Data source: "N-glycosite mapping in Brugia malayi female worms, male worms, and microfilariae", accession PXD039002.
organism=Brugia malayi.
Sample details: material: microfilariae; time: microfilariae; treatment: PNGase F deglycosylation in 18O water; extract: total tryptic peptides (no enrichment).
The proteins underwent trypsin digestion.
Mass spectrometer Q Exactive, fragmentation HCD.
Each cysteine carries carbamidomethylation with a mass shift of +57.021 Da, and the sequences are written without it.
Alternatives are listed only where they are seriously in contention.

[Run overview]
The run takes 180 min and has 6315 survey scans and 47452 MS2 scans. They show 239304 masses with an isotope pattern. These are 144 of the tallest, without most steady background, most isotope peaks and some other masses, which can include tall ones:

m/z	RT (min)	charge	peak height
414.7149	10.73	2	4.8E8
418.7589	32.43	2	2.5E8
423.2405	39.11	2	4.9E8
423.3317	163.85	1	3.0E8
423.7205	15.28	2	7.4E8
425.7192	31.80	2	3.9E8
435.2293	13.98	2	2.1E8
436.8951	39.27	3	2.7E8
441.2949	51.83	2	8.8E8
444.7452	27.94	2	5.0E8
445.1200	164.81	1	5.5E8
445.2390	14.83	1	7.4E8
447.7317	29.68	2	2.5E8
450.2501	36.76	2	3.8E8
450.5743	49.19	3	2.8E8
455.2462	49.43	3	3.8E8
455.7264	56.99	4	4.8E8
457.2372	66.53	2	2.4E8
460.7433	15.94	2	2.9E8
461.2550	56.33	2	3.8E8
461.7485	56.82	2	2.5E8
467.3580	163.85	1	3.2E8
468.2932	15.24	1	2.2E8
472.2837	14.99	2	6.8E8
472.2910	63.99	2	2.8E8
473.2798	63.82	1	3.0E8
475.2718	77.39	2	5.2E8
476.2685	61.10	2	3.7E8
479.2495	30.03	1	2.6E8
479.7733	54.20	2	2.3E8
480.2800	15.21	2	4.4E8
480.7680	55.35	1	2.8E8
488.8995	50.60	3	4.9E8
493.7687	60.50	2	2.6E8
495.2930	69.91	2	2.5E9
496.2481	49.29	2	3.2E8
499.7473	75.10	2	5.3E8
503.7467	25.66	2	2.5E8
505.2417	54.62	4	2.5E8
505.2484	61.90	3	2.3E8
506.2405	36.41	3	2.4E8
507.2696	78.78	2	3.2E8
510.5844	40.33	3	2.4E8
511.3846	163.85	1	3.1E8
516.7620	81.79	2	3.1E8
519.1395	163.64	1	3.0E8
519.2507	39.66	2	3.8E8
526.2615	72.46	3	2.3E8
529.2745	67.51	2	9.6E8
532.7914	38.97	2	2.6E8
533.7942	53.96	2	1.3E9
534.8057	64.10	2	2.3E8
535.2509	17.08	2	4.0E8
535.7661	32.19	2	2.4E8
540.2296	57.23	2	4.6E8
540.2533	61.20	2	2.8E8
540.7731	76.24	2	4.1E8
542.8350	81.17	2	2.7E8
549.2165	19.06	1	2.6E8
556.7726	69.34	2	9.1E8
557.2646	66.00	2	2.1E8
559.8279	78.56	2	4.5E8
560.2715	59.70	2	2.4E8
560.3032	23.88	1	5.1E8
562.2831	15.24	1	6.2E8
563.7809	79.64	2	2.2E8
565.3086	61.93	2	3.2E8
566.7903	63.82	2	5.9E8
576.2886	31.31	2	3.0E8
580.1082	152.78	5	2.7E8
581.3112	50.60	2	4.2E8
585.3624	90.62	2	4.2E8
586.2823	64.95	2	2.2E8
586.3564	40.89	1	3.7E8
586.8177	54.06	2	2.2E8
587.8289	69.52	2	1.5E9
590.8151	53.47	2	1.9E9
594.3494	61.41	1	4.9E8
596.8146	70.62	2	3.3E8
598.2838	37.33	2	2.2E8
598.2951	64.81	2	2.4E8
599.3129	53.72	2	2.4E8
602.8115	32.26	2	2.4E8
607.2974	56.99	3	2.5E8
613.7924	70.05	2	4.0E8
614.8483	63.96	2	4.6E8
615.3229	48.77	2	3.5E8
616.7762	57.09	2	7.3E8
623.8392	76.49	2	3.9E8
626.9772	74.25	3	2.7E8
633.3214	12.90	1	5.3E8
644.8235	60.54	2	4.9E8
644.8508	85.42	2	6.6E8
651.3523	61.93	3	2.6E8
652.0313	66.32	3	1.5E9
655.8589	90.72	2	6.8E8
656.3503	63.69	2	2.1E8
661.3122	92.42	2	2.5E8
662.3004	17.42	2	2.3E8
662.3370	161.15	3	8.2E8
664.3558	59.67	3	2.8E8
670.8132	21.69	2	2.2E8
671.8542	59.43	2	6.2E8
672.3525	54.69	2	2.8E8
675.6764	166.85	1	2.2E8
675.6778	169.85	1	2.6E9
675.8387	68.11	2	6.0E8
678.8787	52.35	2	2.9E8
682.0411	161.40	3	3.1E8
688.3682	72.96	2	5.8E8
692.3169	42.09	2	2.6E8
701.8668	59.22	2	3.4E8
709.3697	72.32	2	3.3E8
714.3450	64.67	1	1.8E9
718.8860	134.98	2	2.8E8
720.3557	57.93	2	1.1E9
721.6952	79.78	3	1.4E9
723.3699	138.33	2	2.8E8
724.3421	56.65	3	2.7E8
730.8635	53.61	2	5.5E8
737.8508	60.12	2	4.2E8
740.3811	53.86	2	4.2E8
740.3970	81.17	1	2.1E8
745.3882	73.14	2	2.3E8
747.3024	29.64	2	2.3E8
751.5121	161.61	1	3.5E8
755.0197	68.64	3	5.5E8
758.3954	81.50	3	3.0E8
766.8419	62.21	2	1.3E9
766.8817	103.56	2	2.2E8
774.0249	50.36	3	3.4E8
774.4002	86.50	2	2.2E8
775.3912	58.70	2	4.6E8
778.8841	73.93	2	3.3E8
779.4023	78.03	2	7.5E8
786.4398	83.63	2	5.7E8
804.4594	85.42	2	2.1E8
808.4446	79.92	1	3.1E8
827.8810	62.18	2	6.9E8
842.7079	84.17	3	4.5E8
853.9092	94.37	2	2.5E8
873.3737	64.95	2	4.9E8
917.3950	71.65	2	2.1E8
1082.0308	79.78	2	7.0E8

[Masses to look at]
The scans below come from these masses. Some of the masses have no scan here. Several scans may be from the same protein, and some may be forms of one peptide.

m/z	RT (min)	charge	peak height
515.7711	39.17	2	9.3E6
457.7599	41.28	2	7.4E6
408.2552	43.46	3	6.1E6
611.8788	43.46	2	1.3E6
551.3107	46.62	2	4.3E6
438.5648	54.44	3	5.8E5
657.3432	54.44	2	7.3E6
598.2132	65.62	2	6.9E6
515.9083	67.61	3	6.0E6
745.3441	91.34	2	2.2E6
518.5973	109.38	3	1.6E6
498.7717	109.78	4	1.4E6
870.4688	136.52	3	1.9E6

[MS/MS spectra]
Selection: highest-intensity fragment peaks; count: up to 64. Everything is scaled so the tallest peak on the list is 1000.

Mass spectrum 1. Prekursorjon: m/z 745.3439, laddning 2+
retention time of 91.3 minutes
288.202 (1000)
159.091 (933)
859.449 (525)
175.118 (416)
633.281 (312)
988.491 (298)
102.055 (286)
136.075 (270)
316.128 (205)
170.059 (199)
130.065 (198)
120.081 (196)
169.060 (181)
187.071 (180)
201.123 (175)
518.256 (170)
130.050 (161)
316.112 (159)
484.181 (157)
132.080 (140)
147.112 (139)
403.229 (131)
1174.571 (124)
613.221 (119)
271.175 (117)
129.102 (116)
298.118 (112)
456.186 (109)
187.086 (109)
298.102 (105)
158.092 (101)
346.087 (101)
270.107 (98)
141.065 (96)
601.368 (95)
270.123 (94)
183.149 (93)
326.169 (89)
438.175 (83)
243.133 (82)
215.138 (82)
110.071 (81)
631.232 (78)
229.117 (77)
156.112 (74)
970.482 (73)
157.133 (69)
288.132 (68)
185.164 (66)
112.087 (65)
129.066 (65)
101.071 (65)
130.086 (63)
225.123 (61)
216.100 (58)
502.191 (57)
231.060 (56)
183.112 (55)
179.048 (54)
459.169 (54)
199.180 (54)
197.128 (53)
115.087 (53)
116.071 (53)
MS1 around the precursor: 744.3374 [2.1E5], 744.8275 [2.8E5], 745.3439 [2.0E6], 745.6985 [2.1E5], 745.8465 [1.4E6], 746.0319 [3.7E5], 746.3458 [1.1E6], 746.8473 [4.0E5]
Candidate: EGEWEIIDDDLR 0.99
Assigned peaks: 288.20 -> y2 | 159.09 -> imm. W | 859.45 -> y7 | 175.12 -> y1 | 633.28 -> y5 | 988.49 -> y8 | 102.06 -> a1 | 316.13 -> int EW | 169.06 -> b2-H2O | 187.07 -> b2 | 201.12 -> int ID-CO | 518.26 -> y4 | 316.11 -> b3 | 484.18 -> b4-H2O | 403.23 -> y3 | 1174.57 -> y9 | 613.22 -> b5-H2O | 271.18 -> y2-NH3 | 298.12 -> int EW-H2O | 298.10 -> b3-H2O | 158.09 -> y1-NH3 | 346.09 -> int DDD | 243.13 -> int EI | 215.14 -> int EI-CO | 631.23 -> b5 | 229.12 -> int ID | 970.48 -> y8-H2O | 288.13 -> int EW-CO | 112.09 -> imm. R-NH3 | 225.12 -> int EI-H2O | 502.19 -> b4 | 231.06 -> int DD | 459.17 -> int IDDD

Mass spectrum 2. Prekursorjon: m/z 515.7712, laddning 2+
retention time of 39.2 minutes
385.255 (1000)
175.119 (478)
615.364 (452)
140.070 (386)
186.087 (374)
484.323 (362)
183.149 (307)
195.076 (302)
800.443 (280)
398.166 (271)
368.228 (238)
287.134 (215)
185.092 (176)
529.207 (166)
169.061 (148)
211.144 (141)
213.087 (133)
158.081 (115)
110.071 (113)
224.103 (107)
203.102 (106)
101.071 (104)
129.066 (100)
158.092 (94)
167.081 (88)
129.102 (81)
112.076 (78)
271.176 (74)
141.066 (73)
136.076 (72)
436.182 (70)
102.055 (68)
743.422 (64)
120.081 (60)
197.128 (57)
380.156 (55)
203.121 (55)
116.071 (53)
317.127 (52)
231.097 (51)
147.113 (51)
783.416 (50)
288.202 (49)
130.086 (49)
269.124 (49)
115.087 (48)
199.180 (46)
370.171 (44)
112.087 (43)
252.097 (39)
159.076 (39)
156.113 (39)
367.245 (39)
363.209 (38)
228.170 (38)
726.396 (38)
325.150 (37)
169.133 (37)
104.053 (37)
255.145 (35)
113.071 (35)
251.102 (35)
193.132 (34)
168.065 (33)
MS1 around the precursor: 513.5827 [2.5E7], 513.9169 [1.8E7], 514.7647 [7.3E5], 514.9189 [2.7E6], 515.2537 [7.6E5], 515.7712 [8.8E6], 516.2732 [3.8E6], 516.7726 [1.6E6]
Candidate: ETGQMVPIR 0.99
Assigned peaks: 385.26 -> y3 | 175.12 -> y1 | 615.36 -> y5 | 186.09 -> int GQ | 484.32 -> y4 | 183.15 -> int PI-CO | 800.44 -> y7 | 398.17 -> b4-H2O | 368.23 -> y3-NH3 | 287.13 -> int TGQ | 529.21 -> b5-H2O | 211.14 -> int PI | 213.09 -> b2-H2O | 203.10 -> a2 | 101.07 -> imm. Q | 158.09 -> y1-NH3 | 271.18 -> y2-NH3 | 141.07 -> int TG-H2O | 102.06 -> a1 | 743.42 -> y6 | 197.13 -> int VP | 317.13 -> int GQM | 231.10 -> b2 | 783.42 -> y7-NH3 | 288.20 -> y2 | 269.12 -> int TGQ-H2O | 112.09 -> imm. R-NH3 | 159.08 -> int TG | 367.25 -> y3-H2O | 726.40 -> y6-NH3 | 169.13 -> int VP-CO | 104.05 -> imm. M

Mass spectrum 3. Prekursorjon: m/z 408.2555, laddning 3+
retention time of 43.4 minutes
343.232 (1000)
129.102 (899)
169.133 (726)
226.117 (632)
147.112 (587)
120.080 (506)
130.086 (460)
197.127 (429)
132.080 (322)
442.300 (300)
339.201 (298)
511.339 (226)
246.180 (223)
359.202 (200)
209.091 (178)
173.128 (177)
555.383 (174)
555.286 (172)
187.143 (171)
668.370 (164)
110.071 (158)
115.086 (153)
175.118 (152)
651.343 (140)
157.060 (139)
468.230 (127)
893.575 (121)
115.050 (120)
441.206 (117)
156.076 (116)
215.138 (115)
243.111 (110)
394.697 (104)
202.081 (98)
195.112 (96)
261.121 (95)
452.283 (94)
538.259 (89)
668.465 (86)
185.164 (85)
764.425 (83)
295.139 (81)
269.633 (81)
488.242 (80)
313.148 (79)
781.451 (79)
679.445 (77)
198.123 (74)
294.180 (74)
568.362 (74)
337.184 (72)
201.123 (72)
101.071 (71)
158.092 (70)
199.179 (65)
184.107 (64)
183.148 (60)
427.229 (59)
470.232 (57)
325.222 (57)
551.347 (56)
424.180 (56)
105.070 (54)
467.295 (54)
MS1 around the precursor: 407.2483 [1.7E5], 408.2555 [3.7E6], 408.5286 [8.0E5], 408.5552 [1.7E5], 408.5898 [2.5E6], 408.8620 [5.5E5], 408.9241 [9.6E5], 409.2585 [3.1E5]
Candidate: SNKPQLLVPVK 0.99
Assigned peaks: 343.23 -> y3 | 129.10 -> y1-H2O | 147.11 -> y1 | 130.09 -> y1-NH3 | 442.30 -> y4 | 339.20 -> int PQL | 511.34 -> y9^2 | 246.18 -> y2 | 555.38 -> y5 | 555.29 -> b5 | 668.37 -> b6 | 651.34 -> b6-NH3 | 893.58 -> y8 | 202.08 -> b2 | 452.28 -> int PQLL | 538.26 -> b5-NH3 | 668.47 -> y6 | 764.43 -> b7-NH3 | 269.63 -> b5-NH3^2 | 313.15 -> b3-NH3 | 781.45 -> b7 | 568.36 -> y10^2 | 101.07 -> imm. Q | 427.23 -> b4 | 325.22 -> y3-H2O | 467.30 -> int KPQL

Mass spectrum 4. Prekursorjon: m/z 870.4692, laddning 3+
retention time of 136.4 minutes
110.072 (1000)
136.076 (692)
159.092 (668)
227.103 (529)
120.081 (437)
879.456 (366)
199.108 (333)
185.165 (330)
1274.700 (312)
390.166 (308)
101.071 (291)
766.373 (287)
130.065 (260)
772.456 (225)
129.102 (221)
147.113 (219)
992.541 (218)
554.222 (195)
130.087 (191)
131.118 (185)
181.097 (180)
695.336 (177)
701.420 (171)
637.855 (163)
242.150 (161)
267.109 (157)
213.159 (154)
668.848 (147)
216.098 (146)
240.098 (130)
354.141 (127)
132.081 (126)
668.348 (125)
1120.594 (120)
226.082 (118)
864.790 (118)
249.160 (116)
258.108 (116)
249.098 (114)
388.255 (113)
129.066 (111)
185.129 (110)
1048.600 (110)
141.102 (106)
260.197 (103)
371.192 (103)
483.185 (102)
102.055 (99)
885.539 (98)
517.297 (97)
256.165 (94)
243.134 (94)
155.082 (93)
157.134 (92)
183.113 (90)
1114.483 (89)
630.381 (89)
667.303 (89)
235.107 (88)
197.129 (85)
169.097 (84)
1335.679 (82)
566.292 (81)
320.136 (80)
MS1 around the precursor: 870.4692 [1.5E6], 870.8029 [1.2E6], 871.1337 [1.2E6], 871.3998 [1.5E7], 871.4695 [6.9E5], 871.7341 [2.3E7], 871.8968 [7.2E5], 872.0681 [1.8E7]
Candidate: VISEHEAILQNTPEYIAAIEQIK 0.99
Assigned peaks: 110.07 -> imm. H | 136.08 -> imm. Y | 227.10 -> int PE | 879.46 -> b8 | 199.11 -> int TP | 185.17 -> a2 | 1274.70 -> y11 | 390.17 -> int PEY | 101.07 -> imm. Q | 766.37 -> b7 | 772.46 -> y7 | 129.10 -> y1-H2O | 147.11 -> y1 | 992.54 -> b9 | 130.09 -> y1-NH3 | 181.10 -> int TP-H2O | 695.34 -> b6 | 701.42 -> y6 | 637.86 -> y11^2 | 242.15 -> int LQ | 267.11 -> int EH | 213.16 -> b2 | 668.85 -> b12^2 isotope | 216.10 -> int NT | 240.10 -> int EQ-H2O | 354.14 -> int SEH | 668.35 -> b12^2 | 1120.59 -> b10 | 864.79 -> precursor-NH3^3 | 258.11 -> int EQ | 249.10 -> int EH-H2O | 388.26 -> y3 | 185.13 -> int AI | 1048.60 -> y9 | 260.20 -> y2 | 371.19 -> int IEQ | 483.19 -> int SEHE | 102.06 -> imm. E | 885.54 -> y8 | 517.30 -> y4 | 256.17 -> int IAA | 243.13 -> int IE | 157.13 -> int AI-CO | 630.38 -> y5 | 1335.68 -> b12 | 566.29 -> b5

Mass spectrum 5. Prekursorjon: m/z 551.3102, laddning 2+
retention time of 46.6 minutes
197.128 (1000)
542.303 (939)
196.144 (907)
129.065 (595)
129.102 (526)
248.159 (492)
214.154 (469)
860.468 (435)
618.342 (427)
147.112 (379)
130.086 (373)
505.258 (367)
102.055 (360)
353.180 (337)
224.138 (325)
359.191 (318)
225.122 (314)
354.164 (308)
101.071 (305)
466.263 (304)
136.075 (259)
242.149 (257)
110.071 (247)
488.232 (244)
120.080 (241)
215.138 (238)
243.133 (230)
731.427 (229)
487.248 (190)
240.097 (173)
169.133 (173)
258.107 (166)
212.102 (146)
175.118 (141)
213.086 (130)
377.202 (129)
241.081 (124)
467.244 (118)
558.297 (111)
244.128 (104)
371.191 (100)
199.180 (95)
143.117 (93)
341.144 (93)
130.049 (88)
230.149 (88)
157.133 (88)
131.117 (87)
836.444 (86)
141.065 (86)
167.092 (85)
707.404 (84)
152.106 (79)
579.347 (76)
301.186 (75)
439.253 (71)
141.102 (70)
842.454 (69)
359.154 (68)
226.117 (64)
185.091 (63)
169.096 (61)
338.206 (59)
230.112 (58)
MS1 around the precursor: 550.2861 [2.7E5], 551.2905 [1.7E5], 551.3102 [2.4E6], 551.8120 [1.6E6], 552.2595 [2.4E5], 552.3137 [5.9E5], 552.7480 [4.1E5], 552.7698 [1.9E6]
Candidate: QIELIQETK 0.99
Assigned peaks: 542.30 -> precursor-H2O^2 | 129.10 -> y1-H2O | 248.16 -> y2 | 214.15 -> a2 | 860.47 -> y7 | 618.34 -> y5 | 147.11 -> y1 | 130.09 -> y1-NH3 | 505.26 -> y4 | 102.06 -> imm. E | 353.18 -> b3-H2O | 224.14 -> b2-H2O | 359.19 -> y3-H2O | 225.12 -> b2-NH3 | 354.16 -> b3-NH3 | 101.07 -> a1 | 466.26 -> b4-H2O | 242.15 -> b2 | 488.23 -> y4-NH3 | 215.14 -> int IE-CO | 243.13 -> int IE | 731.43 -> y6 | 487.25 -> y4-H2O | 240.10 -> int QE-H2O | 258.11 -> int QE | 377.20 -> y3 | 467.24 -> b4-NH3 | 244.13 -> y4-H2O^2 | 371.19 -> b3 | 341.14 -> int QET-H2O | 230.15 -> y2-H2O | 836.44 -> b7-H2O | 707.40 -> b6-H2O | 579.35 -> b5-H2O | 842.45 -> y7-H2O | 359.15 -> int QET | 230.11 -> int QE-CO

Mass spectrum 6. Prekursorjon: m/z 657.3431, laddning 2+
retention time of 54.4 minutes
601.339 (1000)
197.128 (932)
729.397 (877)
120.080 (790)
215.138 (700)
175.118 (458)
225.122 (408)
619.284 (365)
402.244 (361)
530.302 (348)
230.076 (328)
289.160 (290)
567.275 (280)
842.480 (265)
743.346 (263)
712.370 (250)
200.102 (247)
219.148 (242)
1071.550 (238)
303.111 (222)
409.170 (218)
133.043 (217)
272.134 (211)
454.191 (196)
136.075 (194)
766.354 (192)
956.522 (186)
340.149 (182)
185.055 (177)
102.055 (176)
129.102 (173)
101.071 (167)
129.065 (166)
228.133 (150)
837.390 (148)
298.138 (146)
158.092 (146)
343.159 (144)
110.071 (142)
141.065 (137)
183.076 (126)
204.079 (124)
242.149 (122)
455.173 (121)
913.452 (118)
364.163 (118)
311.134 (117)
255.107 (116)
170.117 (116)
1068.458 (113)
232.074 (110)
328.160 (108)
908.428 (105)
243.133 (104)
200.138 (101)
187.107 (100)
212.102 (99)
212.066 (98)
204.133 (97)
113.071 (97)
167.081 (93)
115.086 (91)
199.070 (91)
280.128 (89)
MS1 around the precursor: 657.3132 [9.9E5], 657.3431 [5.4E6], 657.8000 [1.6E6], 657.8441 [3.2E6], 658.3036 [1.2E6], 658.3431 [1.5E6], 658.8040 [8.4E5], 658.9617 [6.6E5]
Candidate: ELDNLQAQLNR 0.99
Assigned peaks: 601.34 -> y5 | 729.40 -> y6 | 215.14 -> a2 | 175.12 -> y1 | 225.12 -> b2-H2O | 402.24 -> y3 | 530.30 -> y4 | 230.08 -> int DN | 289.16 -> y2 | 567.28 -> b5-H2O | 842.48 -> y7 | 712.37 -> y6-NH3 | 200.10 -> int QA | 1071.55 -> y9 | 272.13 -> y2-NH3 | 454.19 -> b4-H2O | 956.52 -> y8 | 340.15 -> b3-H2O | 102.06 -> a1 | 101.07 -> imm. Q | 228.13 -> int NL | 158.09 -> y1-NH3 | 343.16 -> int LDN | 242.15 -> int LQ | 455.17 -> b4-NH3 | 328.16 -> int QAQ | 243.13 -> b2 | 200.14 -> int NL-CO
Another precursor seems to contribute: FVCAAFPSACGK (2+, m/z 657.80): 204.13 -> y2 | 364.16 -> y3 | 619.28 -> y6 | 766.35 -> y7 | 837.39 -> y8 | 908.43 -> y9 | 1068.46 -> y10

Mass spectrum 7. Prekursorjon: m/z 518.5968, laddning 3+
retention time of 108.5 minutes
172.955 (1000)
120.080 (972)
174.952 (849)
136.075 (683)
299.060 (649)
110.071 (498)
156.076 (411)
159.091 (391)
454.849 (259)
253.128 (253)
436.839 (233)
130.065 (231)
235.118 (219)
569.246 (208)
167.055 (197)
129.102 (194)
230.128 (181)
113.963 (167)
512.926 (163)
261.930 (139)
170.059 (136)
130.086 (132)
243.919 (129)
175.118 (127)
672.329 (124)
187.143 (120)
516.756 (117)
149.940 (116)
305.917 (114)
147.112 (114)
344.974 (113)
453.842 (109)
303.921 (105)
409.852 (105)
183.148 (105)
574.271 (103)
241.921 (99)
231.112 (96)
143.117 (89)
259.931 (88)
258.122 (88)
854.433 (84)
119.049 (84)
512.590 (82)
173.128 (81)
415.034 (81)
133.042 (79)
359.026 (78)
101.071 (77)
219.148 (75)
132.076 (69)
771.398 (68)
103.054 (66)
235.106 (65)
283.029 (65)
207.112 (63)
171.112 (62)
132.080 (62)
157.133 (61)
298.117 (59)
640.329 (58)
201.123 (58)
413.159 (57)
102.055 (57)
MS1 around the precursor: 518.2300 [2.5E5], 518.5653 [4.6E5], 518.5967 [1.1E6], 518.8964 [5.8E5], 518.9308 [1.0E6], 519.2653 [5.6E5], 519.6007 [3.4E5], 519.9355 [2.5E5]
Candidate: KDEWLVTIGVCPH 0.90
Assigned peaks: 110.07 -> imm. H | 156.08 -> y1 | 159.09 -> imm. W | 253.13 -> y2 | 235.12 -> y2-H2O | 569.25 -> y5 | 672.33 -> b5 | 854.43 -> b7-H2O | 512.59 -> precursor-H2O^3 | 133.04 -> imm. C(cam) | 771.40 -> b6 | 413.16 -> y3 | 102.06 -> imm. E

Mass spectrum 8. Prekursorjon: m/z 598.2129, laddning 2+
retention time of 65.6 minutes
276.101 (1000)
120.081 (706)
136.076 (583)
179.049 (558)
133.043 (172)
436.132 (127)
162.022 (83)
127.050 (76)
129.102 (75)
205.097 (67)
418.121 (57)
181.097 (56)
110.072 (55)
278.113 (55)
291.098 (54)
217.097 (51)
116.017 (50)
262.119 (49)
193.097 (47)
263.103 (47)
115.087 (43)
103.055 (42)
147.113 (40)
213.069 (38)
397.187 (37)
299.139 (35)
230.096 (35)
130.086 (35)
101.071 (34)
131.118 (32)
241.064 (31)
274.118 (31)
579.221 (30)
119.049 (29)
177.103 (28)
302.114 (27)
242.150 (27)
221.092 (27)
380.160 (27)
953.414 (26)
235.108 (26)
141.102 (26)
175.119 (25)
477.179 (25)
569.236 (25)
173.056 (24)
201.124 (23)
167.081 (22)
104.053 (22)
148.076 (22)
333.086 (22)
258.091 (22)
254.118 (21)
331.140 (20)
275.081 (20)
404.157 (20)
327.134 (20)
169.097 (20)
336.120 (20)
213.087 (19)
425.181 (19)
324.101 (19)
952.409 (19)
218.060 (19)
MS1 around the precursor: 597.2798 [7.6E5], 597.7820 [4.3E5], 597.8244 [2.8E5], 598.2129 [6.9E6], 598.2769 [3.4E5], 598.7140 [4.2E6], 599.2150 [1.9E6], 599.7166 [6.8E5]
Candidate: GDFGGYYCPC 0.50
Assigned peaks: 276.10 -> y2 | 120.08 -> imm. F | 136.08 -> imm. Y | 179.05 -> y1 | 133.04 -> imm. C(cam) | 436.13 -> y3 | 205.10 -> int FG | 418.12 -> y3-H2O | 278.11 -> int GGY | 262.12 -> int FGG | 193.10 -> int GY-CO | 263.10 -> int DF | 299.14 -> int YY-CO | 579.22 -> b6-H2O | 177.10 -> int FG-CO | 302.11 -> b3-H2O | 221.09 -> int GY | 235.11 -> int DF-CO | 173.06 -> b2 | 258.09 -> y2-H2O | 327.13 -> int YY | 425.18 -> int FGGY | 324.10 -> int YC

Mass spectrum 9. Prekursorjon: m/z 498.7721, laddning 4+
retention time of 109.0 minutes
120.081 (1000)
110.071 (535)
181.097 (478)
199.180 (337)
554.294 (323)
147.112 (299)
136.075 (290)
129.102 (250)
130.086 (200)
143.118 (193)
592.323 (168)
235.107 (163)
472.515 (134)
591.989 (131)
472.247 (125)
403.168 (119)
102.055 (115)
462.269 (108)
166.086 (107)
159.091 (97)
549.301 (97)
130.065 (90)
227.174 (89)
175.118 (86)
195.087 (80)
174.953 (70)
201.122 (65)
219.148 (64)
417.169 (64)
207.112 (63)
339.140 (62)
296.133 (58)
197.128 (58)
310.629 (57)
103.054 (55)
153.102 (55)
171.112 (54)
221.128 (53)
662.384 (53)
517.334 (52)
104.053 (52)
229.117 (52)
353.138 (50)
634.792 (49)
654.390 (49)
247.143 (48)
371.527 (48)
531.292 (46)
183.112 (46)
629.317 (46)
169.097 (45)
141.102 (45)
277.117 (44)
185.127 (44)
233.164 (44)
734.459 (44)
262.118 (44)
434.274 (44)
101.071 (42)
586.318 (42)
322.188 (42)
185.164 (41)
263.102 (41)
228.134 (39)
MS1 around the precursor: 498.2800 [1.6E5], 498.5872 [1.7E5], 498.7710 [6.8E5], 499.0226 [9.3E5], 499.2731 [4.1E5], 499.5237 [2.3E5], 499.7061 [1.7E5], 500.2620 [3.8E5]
Candidate: unknown

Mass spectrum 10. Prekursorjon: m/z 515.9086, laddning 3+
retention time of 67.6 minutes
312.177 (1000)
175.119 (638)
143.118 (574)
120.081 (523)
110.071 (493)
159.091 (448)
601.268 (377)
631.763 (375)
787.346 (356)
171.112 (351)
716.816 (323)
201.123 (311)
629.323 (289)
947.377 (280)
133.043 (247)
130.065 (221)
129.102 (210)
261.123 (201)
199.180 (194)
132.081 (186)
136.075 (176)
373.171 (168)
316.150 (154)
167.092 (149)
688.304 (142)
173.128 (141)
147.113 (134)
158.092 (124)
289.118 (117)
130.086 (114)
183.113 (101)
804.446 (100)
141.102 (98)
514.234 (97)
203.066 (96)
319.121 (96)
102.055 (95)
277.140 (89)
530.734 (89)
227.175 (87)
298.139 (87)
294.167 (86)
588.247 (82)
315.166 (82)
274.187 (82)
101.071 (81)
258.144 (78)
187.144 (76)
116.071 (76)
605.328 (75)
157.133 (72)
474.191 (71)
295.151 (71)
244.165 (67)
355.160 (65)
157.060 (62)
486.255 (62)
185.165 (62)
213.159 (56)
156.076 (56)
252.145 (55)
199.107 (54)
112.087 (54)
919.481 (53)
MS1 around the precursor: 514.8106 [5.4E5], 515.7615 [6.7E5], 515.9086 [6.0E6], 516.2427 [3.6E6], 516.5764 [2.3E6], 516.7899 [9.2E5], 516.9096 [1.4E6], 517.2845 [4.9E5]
Candidate: LGISDICWSSDHR 0.99
Assigned peaks: 312.18 -> y2 | 175.12 -> y1 | 143.12 -> a2 | 110.07 -> imm. H | 159.09 -> imm. W | 601.27 -> y5 | 631.76 -> y10^2 | 787.35 -> y6 | 171.11 -> b2 | 716.82 -> y12^2 | 201.12 -> int IS | 947.38 -> y7 | 133.04 -> imm. C(cam) | 373.17 -> int GISD | 316.15 -> int ISD | 688.30 -> y11^2 | 173.13 -> int IS-CO | 158.09 -> y1-NH3 | 183.11 -> int IS-H2O | 514.23 -> y4 | 203.07 -> int SD | 530.73 -> y8^2 | 298.14 -> int ISD-H2O | 294.17 -> y2-H2O | 588.25 -> y9^2 | 258.14 -> int GIS | 474.19 -> y7^2 | 295.15 -> y2-NH3 | 486.26 -> b5 | 112.09 -> imm. R-NH3

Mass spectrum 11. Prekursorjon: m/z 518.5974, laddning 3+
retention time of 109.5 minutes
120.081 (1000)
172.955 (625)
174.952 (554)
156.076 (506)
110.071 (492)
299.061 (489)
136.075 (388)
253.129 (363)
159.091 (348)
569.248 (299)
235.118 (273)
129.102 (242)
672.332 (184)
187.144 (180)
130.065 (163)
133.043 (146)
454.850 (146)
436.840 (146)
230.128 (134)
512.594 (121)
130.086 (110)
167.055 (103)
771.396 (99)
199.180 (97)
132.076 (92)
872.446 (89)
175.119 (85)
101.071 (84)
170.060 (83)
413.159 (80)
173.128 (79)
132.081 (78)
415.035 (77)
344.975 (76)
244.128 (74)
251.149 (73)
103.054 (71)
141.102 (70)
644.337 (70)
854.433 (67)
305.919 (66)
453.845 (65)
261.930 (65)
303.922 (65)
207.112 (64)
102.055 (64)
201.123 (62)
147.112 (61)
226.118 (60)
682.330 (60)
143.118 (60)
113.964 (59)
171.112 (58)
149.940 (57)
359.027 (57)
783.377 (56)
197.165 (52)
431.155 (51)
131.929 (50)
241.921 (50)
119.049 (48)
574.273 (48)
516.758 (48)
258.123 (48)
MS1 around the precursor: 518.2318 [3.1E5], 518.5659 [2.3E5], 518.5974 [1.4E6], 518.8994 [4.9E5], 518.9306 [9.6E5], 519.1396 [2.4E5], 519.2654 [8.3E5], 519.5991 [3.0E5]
Same precursor as scan 7. Recurring here: that scan's b5, b6, y1, y2, y3 and y5.
Candidate: KDEWLVTIGVCPH 0.99
Assigned peaks: 156.08 -> y1 | 110.07 -> imm. H | 253.13 -> y2 | 159.09 -> imm. W | 569.25 -> y5 | 235.12 -> y2-H2O | 672.33 -> b5 | 133.04 -> imm. C(cam) | 512.59 -> precursor-H2O^3 | 771.40 -> b6 | 872.45 -> b7 | 413.16 -> y3 | 244.13 -> b2 | 644.34 -> a5 | 854.43 -> b7-H2O | 102.06 -> imm. E | 226.12 -> b2-H2O | 682.33 -> y6 | 783.38 -> y7 | 431.16 -> int DEW

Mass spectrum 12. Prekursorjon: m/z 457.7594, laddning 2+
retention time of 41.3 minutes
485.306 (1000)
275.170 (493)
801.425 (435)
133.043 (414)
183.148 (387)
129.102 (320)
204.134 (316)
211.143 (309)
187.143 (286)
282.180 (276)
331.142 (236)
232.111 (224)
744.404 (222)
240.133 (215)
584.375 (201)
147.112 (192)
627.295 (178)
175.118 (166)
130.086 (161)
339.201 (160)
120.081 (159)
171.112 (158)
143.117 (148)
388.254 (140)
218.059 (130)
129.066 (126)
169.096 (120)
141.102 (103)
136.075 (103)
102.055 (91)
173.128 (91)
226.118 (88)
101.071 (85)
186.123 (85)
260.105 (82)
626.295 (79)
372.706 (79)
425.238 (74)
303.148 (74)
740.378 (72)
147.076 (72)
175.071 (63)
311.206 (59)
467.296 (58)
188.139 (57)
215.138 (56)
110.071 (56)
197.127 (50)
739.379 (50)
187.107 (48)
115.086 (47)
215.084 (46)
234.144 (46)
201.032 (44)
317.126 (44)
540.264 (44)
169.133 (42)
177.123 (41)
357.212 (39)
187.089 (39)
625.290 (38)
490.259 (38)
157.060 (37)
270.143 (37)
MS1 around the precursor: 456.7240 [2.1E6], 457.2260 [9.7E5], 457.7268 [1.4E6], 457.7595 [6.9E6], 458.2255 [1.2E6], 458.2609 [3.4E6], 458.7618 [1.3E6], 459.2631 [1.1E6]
Candidate: LGCVPLAGK 0.99
Assigned peaks: 485.31 -> y5 | 275.17 -> y3 | 801.43 -> y8 | 133.04 -> imm. C(cam) | 183.15 -> int PL-CO | 129.10 -> y1-H2O | 204.13 -> y2 | 211.14 -> int PL | 282.18 -> int PLA | 331.14 -> b3 | 232.11 -> int CV-CO | 744.40 -> y7 | 584.38 -> y6 | 147.11 -> y1 | 130.09 -> y1-NH3 | 339.20 -> int PLAG | 171.11 -> b2 | 143.12 -> a2 | 388.25 -> y4 | 218.06 -> int GC | 129.07 -> int AG | 101.07 -> int AG-CO | 186.12 -> y2-H2O | 260.11 -> int CV | 372.71 -> y7^2 | 303.15 -> a3 | 197.13 -> int VP | 187.11 -> y2-NH3 | 317.13 -> int GCV | 169.13 -> int VP-CO

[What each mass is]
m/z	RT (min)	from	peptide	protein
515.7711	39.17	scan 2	ETGQMVPIR	bma-rpl-21
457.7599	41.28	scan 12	LGCVPLAGK	bma-isp-1.2
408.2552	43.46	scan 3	SNKPQLLVPVK	bma-rpl-21
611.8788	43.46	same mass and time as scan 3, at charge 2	SNKPQLLVPVK	bma-rpl-21
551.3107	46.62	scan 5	QIELIQETK	bma-tbca-1
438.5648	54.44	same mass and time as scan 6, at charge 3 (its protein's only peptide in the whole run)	ELDNLQAQLNR	Bm7510 (A0A0I9R2S6) (rests on one peptide)
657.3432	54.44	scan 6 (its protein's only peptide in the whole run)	ELDNLQAQLNR	Bm7510 (A0A0I9R2S6) (rests on one peptide)
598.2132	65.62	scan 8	GDFGGYYCPC (uncertain)	bma-isp-1.2, if the peptide is right
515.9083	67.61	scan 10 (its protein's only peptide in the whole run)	LGISDICWSSDHR	Bma-wdr-5.1 (rests on one peptide)
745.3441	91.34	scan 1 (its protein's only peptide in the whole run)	EGEWEIIDDDLR	Bm3172 (A0A0K0J943) (rests on one peptide)
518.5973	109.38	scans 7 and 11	KDEWLVTIGVCPH	bma-isp-1.2
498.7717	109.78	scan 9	unknown	-
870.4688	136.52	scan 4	VISEHEAILQNTPEYIAAIEQIK	bma-tbca-1

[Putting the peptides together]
- Scans 2 and 3: 2 peptides of Large ribosomal subunit protein eL21 (bma-rpl-21, A0A0K0J4W6). These scans cover residues 121-129 and 145-155 of its 160 residues.
- Scans 4 and 5: 2 peptides of Tubulin-specific chaperone A (bma-tbca-1, A0A0H5S4J4). These scans cover residues 61-69 and 89-111 of its 130 residues.
- Scans 7, 11 and 12: 2 peptides of Cytochrome b-c1 complex subunit Rieske, mitochondrial (bma-isp-1.2, A0A0J9Y0K8). These scans cover residues 204-225 of its 272 residues. Scan 8 may belong here too.